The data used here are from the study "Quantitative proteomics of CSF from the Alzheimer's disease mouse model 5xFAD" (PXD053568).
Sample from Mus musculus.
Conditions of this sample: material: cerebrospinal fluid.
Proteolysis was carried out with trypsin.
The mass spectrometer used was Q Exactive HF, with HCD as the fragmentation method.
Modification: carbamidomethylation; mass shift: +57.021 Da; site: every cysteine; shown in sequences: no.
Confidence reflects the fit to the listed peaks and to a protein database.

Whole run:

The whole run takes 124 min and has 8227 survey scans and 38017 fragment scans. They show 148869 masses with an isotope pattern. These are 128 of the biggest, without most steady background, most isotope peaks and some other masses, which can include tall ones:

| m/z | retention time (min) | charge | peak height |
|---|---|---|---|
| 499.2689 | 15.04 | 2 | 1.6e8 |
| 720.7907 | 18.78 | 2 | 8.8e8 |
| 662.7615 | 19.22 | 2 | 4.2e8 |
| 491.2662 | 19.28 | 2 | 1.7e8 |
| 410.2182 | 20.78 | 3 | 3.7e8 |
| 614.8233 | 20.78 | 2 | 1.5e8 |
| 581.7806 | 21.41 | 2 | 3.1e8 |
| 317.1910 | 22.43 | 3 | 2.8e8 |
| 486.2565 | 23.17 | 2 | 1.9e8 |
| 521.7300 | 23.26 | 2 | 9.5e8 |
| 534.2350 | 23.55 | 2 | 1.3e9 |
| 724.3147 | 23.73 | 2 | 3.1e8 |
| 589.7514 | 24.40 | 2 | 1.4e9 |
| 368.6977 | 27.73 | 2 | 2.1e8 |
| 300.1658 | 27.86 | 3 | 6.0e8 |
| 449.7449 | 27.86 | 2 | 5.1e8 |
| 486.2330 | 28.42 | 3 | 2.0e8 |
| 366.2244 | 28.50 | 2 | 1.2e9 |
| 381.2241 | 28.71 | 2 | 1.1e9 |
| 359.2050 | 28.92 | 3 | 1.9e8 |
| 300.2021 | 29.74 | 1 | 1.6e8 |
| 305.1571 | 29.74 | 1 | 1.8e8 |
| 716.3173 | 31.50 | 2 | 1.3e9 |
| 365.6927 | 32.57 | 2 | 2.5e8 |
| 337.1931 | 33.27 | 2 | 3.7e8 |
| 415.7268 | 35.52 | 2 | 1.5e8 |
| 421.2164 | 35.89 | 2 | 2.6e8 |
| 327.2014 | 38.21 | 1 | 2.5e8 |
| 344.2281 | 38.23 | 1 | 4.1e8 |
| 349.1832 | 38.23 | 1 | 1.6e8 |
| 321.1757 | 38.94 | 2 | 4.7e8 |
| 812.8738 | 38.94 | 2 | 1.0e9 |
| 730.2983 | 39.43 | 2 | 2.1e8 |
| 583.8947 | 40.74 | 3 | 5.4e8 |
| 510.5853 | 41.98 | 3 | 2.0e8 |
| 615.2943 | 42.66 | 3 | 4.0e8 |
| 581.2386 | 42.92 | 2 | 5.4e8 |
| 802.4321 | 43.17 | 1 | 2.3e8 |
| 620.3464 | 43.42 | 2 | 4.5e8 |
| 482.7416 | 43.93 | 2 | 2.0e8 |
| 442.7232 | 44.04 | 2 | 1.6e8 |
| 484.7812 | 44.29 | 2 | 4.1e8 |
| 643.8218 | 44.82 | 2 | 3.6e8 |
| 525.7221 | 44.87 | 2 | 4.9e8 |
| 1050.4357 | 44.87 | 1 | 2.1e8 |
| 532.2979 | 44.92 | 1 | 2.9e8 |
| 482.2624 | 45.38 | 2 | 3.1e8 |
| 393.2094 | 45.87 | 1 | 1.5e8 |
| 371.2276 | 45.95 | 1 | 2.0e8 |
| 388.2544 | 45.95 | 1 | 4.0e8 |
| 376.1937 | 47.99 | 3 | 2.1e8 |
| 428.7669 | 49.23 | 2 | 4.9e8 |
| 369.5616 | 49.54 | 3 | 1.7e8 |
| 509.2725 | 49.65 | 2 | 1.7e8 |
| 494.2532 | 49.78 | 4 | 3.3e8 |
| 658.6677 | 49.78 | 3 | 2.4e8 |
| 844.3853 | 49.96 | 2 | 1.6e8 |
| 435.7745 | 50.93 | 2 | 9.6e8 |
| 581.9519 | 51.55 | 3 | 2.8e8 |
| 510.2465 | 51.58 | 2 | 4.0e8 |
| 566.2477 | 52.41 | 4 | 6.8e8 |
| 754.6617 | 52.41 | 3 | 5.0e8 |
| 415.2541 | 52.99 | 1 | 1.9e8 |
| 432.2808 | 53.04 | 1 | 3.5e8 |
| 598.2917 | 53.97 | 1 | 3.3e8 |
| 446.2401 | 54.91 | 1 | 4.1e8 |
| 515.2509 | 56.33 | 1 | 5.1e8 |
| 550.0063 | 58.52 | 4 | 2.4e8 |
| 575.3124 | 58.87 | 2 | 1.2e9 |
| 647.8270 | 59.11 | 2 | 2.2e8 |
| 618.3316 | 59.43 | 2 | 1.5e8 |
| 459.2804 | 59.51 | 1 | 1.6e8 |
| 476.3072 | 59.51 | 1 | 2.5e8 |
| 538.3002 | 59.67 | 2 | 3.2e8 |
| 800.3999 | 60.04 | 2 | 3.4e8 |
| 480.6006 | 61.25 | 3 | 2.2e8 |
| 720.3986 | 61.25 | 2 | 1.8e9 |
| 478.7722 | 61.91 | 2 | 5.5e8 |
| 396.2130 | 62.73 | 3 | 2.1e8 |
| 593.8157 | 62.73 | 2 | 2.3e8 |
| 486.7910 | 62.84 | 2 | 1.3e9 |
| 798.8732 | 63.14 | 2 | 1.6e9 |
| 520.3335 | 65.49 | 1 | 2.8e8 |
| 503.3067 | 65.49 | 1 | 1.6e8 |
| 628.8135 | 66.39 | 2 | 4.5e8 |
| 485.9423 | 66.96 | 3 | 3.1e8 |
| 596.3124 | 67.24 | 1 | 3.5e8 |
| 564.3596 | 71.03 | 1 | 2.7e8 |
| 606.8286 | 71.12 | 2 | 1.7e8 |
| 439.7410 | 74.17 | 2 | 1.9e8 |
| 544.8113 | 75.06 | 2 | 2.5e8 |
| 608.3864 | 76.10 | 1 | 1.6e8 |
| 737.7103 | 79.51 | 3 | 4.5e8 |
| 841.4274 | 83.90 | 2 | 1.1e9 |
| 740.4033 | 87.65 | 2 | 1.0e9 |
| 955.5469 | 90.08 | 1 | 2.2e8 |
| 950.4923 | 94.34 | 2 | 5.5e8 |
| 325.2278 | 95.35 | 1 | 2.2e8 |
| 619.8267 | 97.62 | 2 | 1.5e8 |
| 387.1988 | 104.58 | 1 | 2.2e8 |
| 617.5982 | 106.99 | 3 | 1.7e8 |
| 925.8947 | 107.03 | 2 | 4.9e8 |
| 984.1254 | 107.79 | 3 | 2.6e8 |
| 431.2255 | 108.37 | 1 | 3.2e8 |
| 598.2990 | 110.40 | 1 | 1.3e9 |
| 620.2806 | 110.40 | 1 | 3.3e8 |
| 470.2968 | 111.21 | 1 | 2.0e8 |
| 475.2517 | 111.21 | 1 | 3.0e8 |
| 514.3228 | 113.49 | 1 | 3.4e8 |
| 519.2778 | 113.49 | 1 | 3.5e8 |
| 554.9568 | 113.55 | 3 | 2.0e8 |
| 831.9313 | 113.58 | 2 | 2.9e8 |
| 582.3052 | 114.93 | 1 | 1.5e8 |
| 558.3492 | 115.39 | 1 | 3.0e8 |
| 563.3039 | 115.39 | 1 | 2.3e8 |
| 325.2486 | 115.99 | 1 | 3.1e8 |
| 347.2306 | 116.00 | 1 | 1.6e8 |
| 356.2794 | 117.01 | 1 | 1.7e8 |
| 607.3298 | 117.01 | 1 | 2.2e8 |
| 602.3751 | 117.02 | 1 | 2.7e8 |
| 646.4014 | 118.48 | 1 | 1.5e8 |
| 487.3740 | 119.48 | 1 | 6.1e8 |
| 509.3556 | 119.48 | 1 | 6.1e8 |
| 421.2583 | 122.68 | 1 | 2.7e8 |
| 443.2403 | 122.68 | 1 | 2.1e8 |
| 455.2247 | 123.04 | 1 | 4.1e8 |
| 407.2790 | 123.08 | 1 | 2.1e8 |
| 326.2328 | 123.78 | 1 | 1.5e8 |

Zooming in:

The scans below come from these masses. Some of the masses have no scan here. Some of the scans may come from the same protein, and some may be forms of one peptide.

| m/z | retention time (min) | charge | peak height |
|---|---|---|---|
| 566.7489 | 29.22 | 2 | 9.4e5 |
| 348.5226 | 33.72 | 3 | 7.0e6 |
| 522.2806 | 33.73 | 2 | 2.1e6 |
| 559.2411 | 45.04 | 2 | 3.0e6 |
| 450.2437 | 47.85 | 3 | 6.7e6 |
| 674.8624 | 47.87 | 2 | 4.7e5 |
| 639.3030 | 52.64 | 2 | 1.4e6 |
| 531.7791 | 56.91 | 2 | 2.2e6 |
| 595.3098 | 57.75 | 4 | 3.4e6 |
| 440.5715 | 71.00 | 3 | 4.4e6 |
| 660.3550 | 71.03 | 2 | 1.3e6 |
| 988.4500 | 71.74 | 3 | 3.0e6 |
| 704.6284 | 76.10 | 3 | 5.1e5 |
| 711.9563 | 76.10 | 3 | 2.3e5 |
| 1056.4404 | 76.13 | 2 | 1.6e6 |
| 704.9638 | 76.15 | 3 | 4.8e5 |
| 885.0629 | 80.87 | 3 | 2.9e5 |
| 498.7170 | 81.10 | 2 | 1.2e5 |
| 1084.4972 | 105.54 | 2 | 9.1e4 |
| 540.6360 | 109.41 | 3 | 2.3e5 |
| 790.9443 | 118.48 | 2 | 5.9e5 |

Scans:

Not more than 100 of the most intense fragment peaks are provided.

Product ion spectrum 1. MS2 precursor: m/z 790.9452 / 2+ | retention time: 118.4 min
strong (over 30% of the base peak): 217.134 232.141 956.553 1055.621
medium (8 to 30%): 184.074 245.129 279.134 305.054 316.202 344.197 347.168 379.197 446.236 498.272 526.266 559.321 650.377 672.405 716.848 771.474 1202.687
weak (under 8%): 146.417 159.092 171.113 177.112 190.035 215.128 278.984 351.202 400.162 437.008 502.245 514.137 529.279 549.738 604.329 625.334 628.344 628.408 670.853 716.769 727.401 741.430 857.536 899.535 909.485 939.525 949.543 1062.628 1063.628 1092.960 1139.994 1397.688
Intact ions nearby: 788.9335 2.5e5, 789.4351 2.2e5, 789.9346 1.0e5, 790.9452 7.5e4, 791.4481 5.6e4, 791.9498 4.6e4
Assigned peaks: 232.141 y_2 | 347.168 y_3 | 446.236 y_4 | 559.321 y_5 | 672.405 y_6 | 771.474 y_7 | 899.535 y_8 | 956.553 y_9 | 1055.621 y_10 | 1202.687 y_11 | 650.377 y_12++ | 379.197 b_4 | 526.266 b_5 | 625.334 b_6 | 909.485 b_9 | 939.525 y_9-NH3 | 351.202 a_4 | 498.272 a_5 | 171.113 GI internal | 217.134 PF-CO internal | 245.129 PF internal | 344.197 PFV internal | 529.279 PFVGQ internal | 628.344 PFVGQV internal
Top hit: (-17.03)-QGIPFVGQVLLVDGR [confident]
From: Alpha-2-macroglobulin-P (A2m, Q6GQT1)

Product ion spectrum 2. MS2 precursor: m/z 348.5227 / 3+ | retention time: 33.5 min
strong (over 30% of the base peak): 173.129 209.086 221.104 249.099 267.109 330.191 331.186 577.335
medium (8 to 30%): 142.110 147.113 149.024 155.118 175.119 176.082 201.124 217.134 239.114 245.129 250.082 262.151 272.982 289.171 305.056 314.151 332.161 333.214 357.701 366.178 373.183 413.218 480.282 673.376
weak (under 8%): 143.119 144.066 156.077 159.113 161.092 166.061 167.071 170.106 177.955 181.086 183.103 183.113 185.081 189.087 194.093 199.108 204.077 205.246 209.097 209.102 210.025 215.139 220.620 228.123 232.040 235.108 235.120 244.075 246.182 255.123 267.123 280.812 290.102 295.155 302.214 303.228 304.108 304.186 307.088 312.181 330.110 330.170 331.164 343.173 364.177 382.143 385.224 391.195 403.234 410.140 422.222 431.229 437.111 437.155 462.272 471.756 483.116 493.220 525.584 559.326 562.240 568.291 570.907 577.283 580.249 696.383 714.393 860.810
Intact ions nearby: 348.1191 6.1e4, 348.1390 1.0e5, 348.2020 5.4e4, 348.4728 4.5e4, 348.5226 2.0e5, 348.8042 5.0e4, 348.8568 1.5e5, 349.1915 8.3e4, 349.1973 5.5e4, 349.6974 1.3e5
Assigned peaks: 147.113 y_1 | 246.182 y_2 | 333.214 y_3 | 480.282 y_4 | 577.335 y_5 | 289.171 y_5++ | 714.393 y_6 | 357.701 y_6++ | 422.222 y_7++ | 471.756 y_8++ | 201.124 b_2 | 330.170 b_3 | 462.272 y_4-H2O | 559.326 y_5-H2O | 696.383 y_6-H2O | 413.218 y_7-H2O++ | 183.113 b_2-H2O | 173.129 a_2 | 314.151 PFS-H2O internal | 332.161 PFS internal | 366.178 VEH internal | 431.229 PFSV internal
Top hit: TVEHPFSVK [confident]
From: Alpha-2-macroglobulin-P (A2m, Q6GQT1)

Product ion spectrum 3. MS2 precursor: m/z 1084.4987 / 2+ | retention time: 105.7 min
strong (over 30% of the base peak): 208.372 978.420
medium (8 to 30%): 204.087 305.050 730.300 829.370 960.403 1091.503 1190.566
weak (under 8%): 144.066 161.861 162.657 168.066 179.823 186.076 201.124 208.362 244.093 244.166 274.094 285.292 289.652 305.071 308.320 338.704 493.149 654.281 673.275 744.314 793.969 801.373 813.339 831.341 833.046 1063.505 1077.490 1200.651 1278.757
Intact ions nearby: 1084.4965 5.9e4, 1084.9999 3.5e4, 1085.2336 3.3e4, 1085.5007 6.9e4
Assigned peaks: 1077.490 y_10 | 673.275 b_5 | 744.314 b_6 | 831.341 b_7 | 978.420 b_8 | 1091.503 b_9 | 1190.566 b_10 | 813.339 b_7-H2O | 960.403 b_8-H2O | 201.124 a_2 | 1063.505 a_9
Top hit: DLFHCASFIVPQSSSNEVM [fairly confident]
From: Alpha-2-macroglobulin-P (A2m, Q6GQT1)

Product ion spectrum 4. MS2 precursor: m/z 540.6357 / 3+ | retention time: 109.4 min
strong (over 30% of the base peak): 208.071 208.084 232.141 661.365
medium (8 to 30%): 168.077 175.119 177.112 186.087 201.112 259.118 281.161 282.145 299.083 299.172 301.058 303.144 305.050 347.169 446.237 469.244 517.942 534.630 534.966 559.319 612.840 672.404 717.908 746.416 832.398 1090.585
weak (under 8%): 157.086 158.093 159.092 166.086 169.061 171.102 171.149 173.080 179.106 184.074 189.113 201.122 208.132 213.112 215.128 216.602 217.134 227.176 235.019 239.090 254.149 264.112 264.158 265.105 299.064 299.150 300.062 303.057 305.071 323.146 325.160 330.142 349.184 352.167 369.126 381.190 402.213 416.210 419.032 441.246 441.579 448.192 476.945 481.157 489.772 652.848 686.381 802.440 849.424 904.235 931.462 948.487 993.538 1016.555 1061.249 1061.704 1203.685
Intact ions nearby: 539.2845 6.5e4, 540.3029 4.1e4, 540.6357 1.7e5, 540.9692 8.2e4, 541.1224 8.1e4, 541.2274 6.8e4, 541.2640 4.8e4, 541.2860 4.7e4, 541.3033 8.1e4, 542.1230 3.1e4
Assigned peaks: no assignments
Top hit: unassigned

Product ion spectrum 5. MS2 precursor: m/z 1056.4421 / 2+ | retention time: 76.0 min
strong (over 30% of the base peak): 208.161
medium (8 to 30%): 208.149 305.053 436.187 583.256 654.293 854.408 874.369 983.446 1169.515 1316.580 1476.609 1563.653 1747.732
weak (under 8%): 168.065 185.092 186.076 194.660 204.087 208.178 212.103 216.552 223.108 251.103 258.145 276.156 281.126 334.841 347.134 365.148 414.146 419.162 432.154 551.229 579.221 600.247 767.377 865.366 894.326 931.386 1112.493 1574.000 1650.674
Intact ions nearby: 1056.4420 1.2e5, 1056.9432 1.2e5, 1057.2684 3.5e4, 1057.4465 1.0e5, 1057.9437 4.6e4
Assigned peaks: 276.156 y_2 | 436.187 y_3 | 583.256 y_4 | 654.293 y_5 | 767.377 y_6 | 854.408 y_7 | 983.446 y_8 | 1112.493 y_9 | 1169.515 y_10 | 1316.580 y_11 | 1476.609 y_12 | 1563.653 y_13 | 1650.674 y_14 | 1747.732 y_15 | 874.369 y_15++ | 931.386 y_16++ | 251.103 b_2 | 365.148 b_3 | 258.145 y_2-H2O | 419.162 y_3-NH3 | 865.366 y_15-H2O++ | 347.134 b_3-H2O | 223.108 a_2 | 185.092 PS internal | 212.103 NP internal | 432.154 PSSC internal | 579.221 PSSCF internal
Top hit: YSNPSSCFGEESLAFCEK [confident]
From: Alpha-2-macroglobulin-P (A2m, Q6GQT1)

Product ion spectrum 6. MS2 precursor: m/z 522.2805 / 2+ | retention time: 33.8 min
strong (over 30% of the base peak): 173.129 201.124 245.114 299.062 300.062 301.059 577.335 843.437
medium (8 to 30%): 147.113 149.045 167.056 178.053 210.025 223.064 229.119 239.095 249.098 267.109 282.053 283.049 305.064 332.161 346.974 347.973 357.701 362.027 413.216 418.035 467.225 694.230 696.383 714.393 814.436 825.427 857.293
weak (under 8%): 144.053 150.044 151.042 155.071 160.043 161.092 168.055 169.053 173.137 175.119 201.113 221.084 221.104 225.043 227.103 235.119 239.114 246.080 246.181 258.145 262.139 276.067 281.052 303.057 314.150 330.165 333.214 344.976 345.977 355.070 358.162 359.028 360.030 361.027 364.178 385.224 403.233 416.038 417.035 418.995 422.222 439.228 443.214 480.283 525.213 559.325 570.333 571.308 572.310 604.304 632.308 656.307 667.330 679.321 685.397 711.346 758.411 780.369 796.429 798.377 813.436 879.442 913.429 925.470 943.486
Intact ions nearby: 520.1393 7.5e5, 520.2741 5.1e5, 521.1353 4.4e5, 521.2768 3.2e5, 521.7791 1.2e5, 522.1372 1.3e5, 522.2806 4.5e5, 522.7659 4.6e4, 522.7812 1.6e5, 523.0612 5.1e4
Same neutral mass as scan 2, at another charge and at about the same time. Shared peaks include that scan's y_1, y_2, y_3, y_4, y_5, y_6, y_6++ and y_7++.
Assigned peaks: 147.113 y_1 | 246.181 y_2 | 333.214 y_3 | 480.283 y_4 | 577.335 y_5 | 714.393 y_6 | 357.701 y_6++ | 843.437 y_7 | 422.222 y_7++ | 201.124 b_2 | 330.165 b_3 | 467.225 b_4 | 711.346 b_6 | 798.377 b_7 | 559.325 y_5-H2O | 696.383 y_6-H2O | 825.427 y_7-H2O | 413.216 y_7-H2O++ | 925.470 y_8-NH3 | 780.369 b_7-H2O | 879.442 b_8-H2O | 173.129 a_2 | 439.228 a_4 | 314.150 PFS-H2O internal | 332.161 PFS internal
Top hit: TVEHPFSVK [confident]
From: Alpha-2-macroglobulin-P (A2m, Q6GQT1)

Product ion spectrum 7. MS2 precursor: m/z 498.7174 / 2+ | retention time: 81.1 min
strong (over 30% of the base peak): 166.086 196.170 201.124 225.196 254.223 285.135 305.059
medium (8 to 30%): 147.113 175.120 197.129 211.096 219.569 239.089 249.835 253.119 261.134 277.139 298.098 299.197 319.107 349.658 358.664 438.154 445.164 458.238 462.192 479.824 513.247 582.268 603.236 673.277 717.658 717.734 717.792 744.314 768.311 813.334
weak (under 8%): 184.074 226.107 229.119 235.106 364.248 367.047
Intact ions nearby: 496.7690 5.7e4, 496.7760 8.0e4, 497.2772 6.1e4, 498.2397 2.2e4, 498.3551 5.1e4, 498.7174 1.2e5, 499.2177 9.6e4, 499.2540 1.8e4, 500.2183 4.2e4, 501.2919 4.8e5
Assigned peaks: 166.086 y_1 | 253.119 y_2 | 768.311 y_6 | 229.119 b_2 | 513.247 b_4 | 673.277 b_5 | 744.314 b_6 | 235.106 y_2-H2O | 603.236 y_5-H2O | 813.334 b_7-H2O | 201.124 a_2 | 319.107 CAS internal | 445.164 FHC internal
Top hit: DLFHCASF [confident]
From: Alpha-2-macroglobulin-P (A2m, Q6GQT1)

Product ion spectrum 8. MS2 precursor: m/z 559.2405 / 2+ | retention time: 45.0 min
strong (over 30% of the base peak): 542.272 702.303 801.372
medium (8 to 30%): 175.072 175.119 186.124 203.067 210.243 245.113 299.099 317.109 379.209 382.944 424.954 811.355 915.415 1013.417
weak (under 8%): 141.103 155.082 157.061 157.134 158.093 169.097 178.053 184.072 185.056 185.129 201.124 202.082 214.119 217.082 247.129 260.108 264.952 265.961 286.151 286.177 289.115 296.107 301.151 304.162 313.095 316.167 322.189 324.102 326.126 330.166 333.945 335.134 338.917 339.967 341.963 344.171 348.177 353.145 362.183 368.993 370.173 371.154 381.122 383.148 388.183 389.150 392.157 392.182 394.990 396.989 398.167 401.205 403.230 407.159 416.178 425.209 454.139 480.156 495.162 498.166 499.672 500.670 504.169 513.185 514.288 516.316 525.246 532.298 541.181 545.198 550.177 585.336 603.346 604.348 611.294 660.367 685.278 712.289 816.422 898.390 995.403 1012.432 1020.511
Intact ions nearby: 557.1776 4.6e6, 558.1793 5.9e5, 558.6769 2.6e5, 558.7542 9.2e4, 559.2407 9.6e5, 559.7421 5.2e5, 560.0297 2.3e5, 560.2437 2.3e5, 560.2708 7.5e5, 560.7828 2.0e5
Assigned peaks: 175.119 y_1 | 322.189 y_2 | 379.209 y_3 | 542.272 y_4 | 702.303 y_5 | 801.372 y_6 | 915.415 y_7 | 203.067 b_2 | 317.109 b_3 | 416.178 b_4 | 158.093 y_1-NH3 | 362.183 y_3-NH3 | 525.246 y_4-NH3 | 685.278 y_5-NH3 | 898.390 y_7-NH3 | 185.056 b_2-H2O | 299.099 b_3-H2O | 398.167 b_4-H2O | 175.072 a_2 | 289.115 a_3 | 388.183 a_4 | 184.072 SN-H2O internal | 186.124 NV-CO internal | 202.082 SN internal | 214.119 NV internal | 260.108 VC internal | 296.107 CY-CO internal | 301.151 SNV internal | 324.102 CY internal | 381.122 CYG internal
Top hit: DSNVCYGFR [confident]
From: Alpha-2-macroglobulin-P (A2m, Q6GQT1)

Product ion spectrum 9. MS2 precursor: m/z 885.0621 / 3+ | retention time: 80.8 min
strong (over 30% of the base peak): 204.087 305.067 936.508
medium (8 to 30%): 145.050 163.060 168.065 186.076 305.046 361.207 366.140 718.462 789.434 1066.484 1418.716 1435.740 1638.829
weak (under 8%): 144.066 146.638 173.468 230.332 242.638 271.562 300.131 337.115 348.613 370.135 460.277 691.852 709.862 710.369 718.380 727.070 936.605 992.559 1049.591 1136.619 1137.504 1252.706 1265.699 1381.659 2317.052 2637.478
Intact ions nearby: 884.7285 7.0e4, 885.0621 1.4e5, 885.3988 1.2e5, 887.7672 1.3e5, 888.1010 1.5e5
Assigned peaks: 361.207 y_3 | 460.277 y_4 | 789.434 y_7 | 936.508 y_8 | 1049.591 y_9 | 1136.619 y_10 | 300.131 b_3 | 370.135 b_4-NH3 | 144.066 HexNAc fragment | 168.065 HexNAc-2H2O | 186.076 HexNAc-H2O | 204.087 HexNAc | 366.140 HexHexNAc | 718.380 Y0++ | 1435.740 Y0 | 1638.829 Y1
Top hit: GN(+1216.42)QSLFTDLVVDK via the M+1 peak [fairly confident]
From: Alpha-2-macroglobulin-P (A2m, Q6GQT1)

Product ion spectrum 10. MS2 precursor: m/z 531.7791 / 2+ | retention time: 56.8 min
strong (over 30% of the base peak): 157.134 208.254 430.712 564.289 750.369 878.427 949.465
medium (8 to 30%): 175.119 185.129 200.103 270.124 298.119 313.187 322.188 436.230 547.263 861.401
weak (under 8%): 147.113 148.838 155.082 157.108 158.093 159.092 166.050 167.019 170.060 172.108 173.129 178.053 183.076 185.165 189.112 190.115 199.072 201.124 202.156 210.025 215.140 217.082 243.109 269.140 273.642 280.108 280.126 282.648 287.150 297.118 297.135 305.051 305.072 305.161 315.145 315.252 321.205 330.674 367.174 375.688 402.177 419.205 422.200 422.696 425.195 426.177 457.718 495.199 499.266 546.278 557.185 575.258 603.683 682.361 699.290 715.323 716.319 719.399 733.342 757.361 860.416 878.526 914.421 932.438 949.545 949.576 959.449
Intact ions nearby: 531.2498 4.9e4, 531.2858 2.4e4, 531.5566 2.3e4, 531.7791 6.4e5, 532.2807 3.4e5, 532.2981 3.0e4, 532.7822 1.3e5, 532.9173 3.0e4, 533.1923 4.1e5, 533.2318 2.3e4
Assigned peaks: 175.119 y_1 | 322.188 y_2 | 436.230 y_3 | 564.289 y_4 | 282.648 y_4++ | 750.369 y_5 | 375.688 y_5++ | 878.427 y_6 | 949.465 y_7 | 185.129 b_2 | 313.187 b_3 | 499.266 b_4 | 157.108 y_1-H2O | 158.093 y_1-NH3 | 305.161 y_2-NH3 | 419.205 y_3-NH3 | 546.278 y_4-H2O | 547.263 y_4-NH3 | 733.342 y_5-NH3 | 367.174 y_5-NH3++ | 861.401 y_6-NH3 | 932.438 y_7-NH3 | 157.134 a_2 | 172.108 AQ-CO internal | 200.103 AQ internal | 243.109 QN internal | 287.150 QW-CO internal | 315.145 QW internal | 159.092 immonium W
Top hit: IAQWQNFR [confident]
From: Alpha-2-macroglobulin-P (A2m, Q6GQT1)

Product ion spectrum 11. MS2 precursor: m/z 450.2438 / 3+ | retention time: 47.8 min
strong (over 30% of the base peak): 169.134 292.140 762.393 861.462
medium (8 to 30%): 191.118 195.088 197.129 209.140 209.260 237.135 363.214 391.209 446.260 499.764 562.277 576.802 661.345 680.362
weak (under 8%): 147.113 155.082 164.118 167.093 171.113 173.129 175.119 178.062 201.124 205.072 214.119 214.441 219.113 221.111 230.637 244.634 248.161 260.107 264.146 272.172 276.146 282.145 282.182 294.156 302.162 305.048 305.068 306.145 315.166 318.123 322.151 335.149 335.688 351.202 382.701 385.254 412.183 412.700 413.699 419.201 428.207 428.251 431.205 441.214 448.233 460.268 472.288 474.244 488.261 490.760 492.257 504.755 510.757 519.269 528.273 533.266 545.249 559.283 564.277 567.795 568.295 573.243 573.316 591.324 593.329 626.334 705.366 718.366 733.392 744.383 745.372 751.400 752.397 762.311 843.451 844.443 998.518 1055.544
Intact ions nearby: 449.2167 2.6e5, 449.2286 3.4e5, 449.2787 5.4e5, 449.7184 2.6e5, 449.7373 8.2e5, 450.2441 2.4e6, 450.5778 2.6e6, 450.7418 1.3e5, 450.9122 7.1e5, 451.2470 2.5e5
Assigned peaks: 175.119 y_1 | 335.149 y_2 | 448.233 y_3 | 562.277 y_4 | 661.345 y_5 | 762.393 y_6 | 861.462 y_7 | 998.518 y_8 | 499.764 y_8++ | 1055.544 y_9 | 528.273 y_9++ | 576.802 y_10++ | 626.334 y_11++ | 197.129 b_2 | 351.202 b_4 | 488.261 b_5 | 244.634 b_5++ | 318.123 y_2-NH3 | 431.205 y_3-NH3 | 545.249 y_4-NH3 | 744.383 y_6-H2O | 745.372 y_6-NH3 | 843.451 y_7-H2O | 490.760 y_8-H2O++ | 519.269 y_9-H2O++ | 567.795 y_10-H2O++ | 335.688 b_7-H2O++ | 169.134 a_2 | 460.268 a_5 | 155.082 PG internal | 167.093 GH-CO internal | 173.129 VT-CO internal | 195.088 GH internal | 201.124 VT internal | 209.140 HV-CO internal | 214.119 VN internal | 237.135 HV internal | 292.140 PGH internal | 294.156 GHV internal | 315.166 TVN internal | 391.209 VPGH internal | 428.251 TVNI internal | 492.257 PGHVT internal | 591.324 PGHVTV internal | 568.295 y_10-H2O++ iso1
Top hit: PVPGHVTVNICR [confident]
From: Alpha-2-macroglobulin-P (A2m, Q6GQT1)

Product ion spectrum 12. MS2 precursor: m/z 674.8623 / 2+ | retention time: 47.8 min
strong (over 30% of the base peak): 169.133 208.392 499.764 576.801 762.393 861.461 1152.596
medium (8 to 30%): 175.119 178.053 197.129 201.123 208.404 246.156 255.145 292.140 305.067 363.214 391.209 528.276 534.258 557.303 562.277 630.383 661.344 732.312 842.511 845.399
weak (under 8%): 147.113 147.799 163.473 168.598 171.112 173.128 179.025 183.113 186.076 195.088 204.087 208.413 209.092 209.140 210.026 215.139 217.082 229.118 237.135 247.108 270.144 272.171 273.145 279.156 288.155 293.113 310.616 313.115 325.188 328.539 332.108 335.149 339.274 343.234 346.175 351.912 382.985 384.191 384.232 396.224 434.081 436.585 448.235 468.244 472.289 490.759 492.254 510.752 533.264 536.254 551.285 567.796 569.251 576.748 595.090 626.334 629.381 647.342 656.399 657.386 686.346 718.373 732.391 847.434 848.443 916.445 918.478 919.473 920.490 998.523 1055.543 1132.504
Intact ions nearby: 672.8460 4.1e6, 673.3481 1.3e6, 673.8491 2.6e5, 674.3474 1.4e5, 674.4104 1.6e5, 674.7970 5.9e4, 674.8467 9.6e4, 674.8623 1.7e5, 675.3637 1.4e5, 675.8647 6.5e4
Same neutral mass as scan 11, in a different charge state and at about the same time. The peaks in common include scan 11's y_6, y_7, y_8, y_8++, y_9, y_9++, y_10++ and y_11++.
Assigned peaks: 175.119 y_1 | 335.149 y_2 | 448.235 y_3 | 562.277 y_4 | 661.344 y_5 | 762.393 y_6 | 861.461 y_7 | 998.523 y_8 | 499.764 y_8++ | 1055.543 y_9 | 528.276 y_9++ | 1152.596 y_10 | 576.801 y_10++ | 626.334 y_11++ | 197.129 b_2 | 490.759 y_8-H2O++ | 567.796 y_10-H2O++ | 169.133 a_2 | 173.128 VT-CO internal | 183.113 VT-H2O internal | 195.088 GH internal | 201.123 VT internal | 209.140 HV-CO internal | 237.135 HV internal | 292.140 PGH internal | 391.209 VPGH internal | 492.254 PGHVT internal
Top hit: PVPGHVTVNICR [confident]
From: Alpha-2-macroglobulin-P (A2m, Q6GQT1)

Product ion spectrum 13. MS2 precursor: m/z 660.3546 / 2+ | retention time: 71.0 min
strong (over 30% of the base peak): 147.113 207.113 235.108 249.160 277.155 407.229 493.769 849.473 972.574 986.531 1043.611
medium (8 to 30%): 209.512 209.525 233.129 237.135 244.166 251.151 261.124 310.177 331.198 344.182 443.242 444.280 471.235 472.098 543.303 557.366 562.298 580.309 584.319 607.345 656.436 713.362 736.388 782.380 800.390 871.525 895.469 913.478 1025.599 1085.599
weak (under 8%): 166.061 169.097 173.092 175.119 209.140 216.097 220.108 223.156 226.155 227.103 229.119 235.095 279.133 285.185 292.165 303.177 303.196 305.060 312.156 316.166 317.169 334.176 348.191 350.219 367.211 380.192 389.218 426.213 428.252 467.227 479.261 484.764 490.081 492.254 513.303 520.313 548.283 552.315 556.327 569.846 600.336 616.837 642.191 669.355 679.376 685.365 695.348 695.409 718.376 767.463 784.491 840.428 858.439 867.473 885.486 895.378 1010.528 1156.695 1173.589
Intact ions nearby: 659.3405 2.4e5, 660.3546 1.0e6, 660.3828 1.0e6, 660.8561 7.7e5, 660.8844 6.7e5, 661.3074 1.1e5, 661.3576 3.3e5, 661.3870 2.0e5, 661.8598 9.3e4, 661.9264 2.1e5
Assigned peaks: 147.113 y_1 | 310.177 y_2 | 407.229 y_3 | 520.313 y_4 | 607.345 y_5 | 736.388 y_6 | 849.473 y_7 | 986.531 y_8 | 493.769 y_8++ | 1085.599 y_9 | 543.303 y_9++ | 616.837 y_10++ | 235.108 b_2 | 334.176 b_3 | 471.235 b_4 | 584.319 b_5 | 713.362 b_6 | 800.390 b_7 | 913.478 b_8 | 1010.528 b_9 | 1173.589 b_10 | 292.165 y_2-H2O | 389.218 y_3-H2O | 718.376 y_6-H2O | 484.764 y_8-H2O++ | 316.166 b_3-H2O | 695.348 b_6-H2O | 782.380 b_7-H2O | 895.469 b_8-H2O | 207.113 a_2 | 443.242 a_4 | 556.327 a_5 | 685.365 a_6 | 885.486 a_8 | 209.140 VH-CO internal | 223.156 HL-CO internal | 233.129 PY-CO internal | 237.135 VH internal | 251.151 HL internal | 261.124 PY internal | 350.219 VHL internal | 380.192 HLE internal | 467.227 HLES internal | 479.261 VHLE internal
Top hit: SFVHLESLPYK [confident]
From: Alpha-2-macroglobulin-P (A2m, Q6GQT1)
Further peaks fit a co-eluting peptide: YLATSQVLLSPK/2 at m/z 660.38, with 244.166 y_2 | 277.155 b_2 | 331.198 y_3 | 348.191 b_3 | 444.280 y_4 | 557.366 y_5 | 656.436 y_6 | 784.491 y_7 | 871.525 y_8 | 972.574 y_9 | 1043.611 y_10 | 1156.695 y_11

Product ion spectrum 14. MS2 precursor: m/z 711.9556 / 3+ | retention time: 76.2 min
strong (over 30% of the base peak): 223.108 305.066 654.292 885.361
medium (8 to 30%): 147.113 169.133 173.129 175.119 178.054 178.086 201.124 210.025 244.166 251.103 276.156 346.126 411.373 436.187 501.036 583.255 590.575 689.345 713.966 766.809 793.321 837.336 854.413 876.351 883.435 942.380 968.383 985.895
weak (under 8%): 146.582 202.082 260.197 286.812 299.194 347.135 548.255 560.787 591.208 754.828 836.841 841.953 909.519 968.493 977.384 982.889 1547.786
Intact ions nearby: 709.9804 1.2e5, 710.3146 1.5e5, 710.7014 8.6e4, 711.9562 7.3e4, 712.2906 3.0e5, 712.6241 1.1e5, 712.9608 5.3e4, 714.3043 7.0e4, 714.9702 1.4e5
Against scan 5, the neutral mass is about 21.98 Da heavier. The peaks in common include scan 5's b_2, y_2, y_3, y_4, y_5 and y_7. Moved by the same mass, divided by the ion's charge: that scan's y_15++ to 885.361, y_16++ to 942.380.
Assigned peaks: 147.113 y_1 | 276.156 y_2 | 436.187 y_3 | 583.255 y_4 | 654.292 y_5 | 854.413 y_7 | 793.321 y_13++ | 836.841 y_14++ | 885.361 y_15++ | 590.575 y_15+++ | 942.380 y_16++ | 985.895 y_17++ | 251.103 b_2 | 876.351 y_15-H2O++ | 977.384 y_17-NH3++ | 347.135 b_3-H2O | 223.108 a_2 | 173.129 SL-CO internal | 201.124 SL internal | 202.082 SN internal
Top hit: YSNPSSCFGEESLAFCEK plus a sodium ion in place of a proton (+21.982 Da), site not determined [fairly confident]
From: Alpha-2-macroglobulin-P (A2m, Q6GQT1)

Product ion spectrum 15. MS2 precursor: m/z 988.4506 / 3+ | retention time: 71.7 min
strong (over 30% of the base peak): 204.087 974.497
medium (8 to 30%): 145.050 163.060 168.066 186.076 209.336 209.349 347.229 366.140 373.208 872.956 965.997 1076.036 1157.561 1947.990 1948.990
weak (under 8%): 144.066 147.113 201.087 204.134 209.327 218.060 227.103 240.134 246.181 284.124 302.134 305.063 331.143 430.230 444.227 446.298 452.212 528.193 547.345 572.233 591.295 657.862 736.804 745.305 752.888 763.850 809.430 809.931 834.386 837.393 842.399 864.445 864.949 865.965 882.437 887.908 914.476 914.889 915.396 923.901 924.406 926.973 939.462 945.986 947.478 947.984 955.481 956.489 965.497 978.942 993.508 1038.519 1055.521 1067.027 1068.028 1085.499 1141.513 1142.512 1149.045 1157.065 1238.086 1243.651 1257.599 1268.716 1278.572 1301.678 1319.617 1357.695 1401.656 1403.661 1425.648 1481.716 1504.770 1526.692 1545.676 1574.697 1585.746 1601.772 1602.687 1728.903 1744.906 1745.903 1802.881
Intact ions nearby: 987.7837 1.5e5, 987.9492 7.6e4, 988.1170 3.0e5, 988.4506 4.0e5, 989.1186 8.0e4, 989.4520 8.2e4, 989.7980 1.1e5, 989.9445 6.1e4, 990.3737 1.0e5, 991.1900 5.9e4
Assigned peaks: 147.113 y_1 | 246.181 y_2 | 347.229 y_3 | 446.298 y_4 | 547.345 y_5 | 1301.678 y_11 | 218.060 b_2 | 331.143 b_3 | 444.227 b_4 | 591.295 b_5 | 842.399 b_7 | 955.481 b_8 | 1481.716 b_13-H2O | 144.066 HexNAc fragment | 168.066 HexNAc-2H2O | 186.076 HexNAc-H2O | 204.087 HexNAc | 366.140 HexHexNAc | 528.193 Hex2HexNAc | 872.956 Y0++ | 974.497 Y1++ | 1076.036 Y2++ | 1157.065 Y3++ | 1238.086 Y4++ | 1744.906 Y0 | 1947.990 Y1 | 956.489 b_8 iso1 | 1157.561 Y3++ iso1 | 1745.903 Y0 iso1 | 1948.990 Y1 iso1
Top hit: GCLLFNHLN(+1216.42)ETVTVK via the M+2 peak [fairly confident]
From: Alpha-2-macroglobulin-P (A2m, Q6GQT1)

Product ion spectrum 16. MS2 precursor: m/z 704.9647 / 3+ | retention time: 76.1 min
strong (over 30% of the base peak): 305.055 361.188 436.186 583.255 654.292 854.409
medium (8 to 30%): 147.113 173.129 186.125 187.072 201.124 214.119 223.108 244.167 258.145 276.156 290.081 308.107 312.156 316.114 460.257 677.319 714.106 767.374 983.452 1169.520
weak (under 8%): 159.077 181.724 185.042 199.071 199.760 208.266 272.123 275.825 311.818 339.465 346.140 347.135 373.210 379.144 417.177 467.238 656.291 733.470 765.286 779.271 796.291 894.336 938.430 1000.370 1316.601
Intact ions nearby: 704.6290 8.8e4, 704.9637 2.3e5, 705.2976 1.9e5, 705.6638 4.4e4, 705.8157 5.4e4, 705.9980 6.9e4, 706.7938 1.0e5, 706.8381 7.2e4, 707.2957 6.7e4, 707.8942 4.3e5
Assigned peaks: 147.113 y_1 | 276.156 y_2 | 436.186 y_3 | 583.255 y_4 | 654.292 y_5 | 767.374 y_6 | 854.409 y_7 | 983.452 y_8 | 1169.520 y_10 | 796.291 b_7 | 258.145 y_2-H2O | 347.135 b_3-H2O | 779.271 b_7-NH3 | 223.108 a_2 | 159.077 GE-CO internal | 173.129 SL-CO internal | 187.072 GE internal | 201.124 SL internal | 272.123 PSS internal | 290.081 CE internal | 308.107 CF internal | 316.114 GEE internal | 379.144 AFC internal
Top hit: YSNPSSCFGEESLAFCEK via the M+1 peak [confident]
From: Alpha-2-macroglobulin-P (A2m, Q6GQT1)

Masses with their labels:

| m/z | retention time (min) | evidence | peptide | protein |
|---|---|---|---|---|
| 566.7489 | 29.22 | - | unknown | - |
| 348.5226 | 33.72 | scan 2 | TVEHPFSVK | A2m |
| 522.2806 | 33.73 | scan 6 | TVEHPFSVK | A2m |
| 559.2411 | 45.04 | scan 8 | DSNVCYGFR | A2m |
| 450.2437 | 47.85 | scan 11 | PVPGHVTVNICR | A2m |
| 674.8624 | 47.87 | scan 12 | PVPGHVTVNICR | A2m |
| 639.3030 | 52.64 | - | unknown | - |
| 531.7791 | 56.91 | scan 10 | IAQWQNFR | A2m |
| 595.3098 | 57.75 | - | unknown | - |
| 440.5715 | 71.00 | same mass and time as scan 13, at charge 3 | SFVHLESLPYK | A2m |
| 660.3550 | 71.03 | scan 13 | SFVHLESLPYK | A2m |
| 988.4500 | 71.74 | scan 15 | GCLLFNHLN(+1216.42)ETVTVK via the M+2 peak | A2m |
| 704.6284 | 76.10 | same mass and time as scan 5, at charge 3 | YSNPSSCFGEESLAFCEK | A2m |
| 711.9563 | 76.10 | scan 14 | YSNPSSCFGEESLAFCEK plus a sodium ion in place of a proton (+21.982 Da), site not determined | A2m |
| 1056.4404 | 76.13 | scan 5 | YSNPSSCFGEESLAFCEK | A2m |
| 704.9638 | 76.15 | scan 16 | YSNPSSCFGEESLAFCEK via the M+1 peak | A2m |
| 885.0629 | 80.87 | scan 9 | GN(+1216.42)QSLFTDLVVDK via the M+1 peak | A2m |
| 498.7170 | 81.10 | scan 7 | DLFHCASF | A2m |
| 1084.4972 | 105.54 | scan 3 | DLFHCASFIVPQSSSNEVM | A2m |
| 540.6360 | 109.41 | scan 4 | unknown | - |
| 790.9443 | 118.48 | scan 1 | (-17.03)-QGIPFVGQVLLVDGR | A2m |

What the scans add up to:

- Scans 1, 2, 3, 5, 6, 7, 8, 9, 10, 11, 12, 13, 14, 15 and 16: 11 peptides of Alpha-2-macroglobulin-P (A2m, Q6GQT1). These scans cover residues 54-68, 76-107, 181-188, 220-228, 265-276, 278-295, 367-381, 433-441 and 463-473 of its 1474 residues.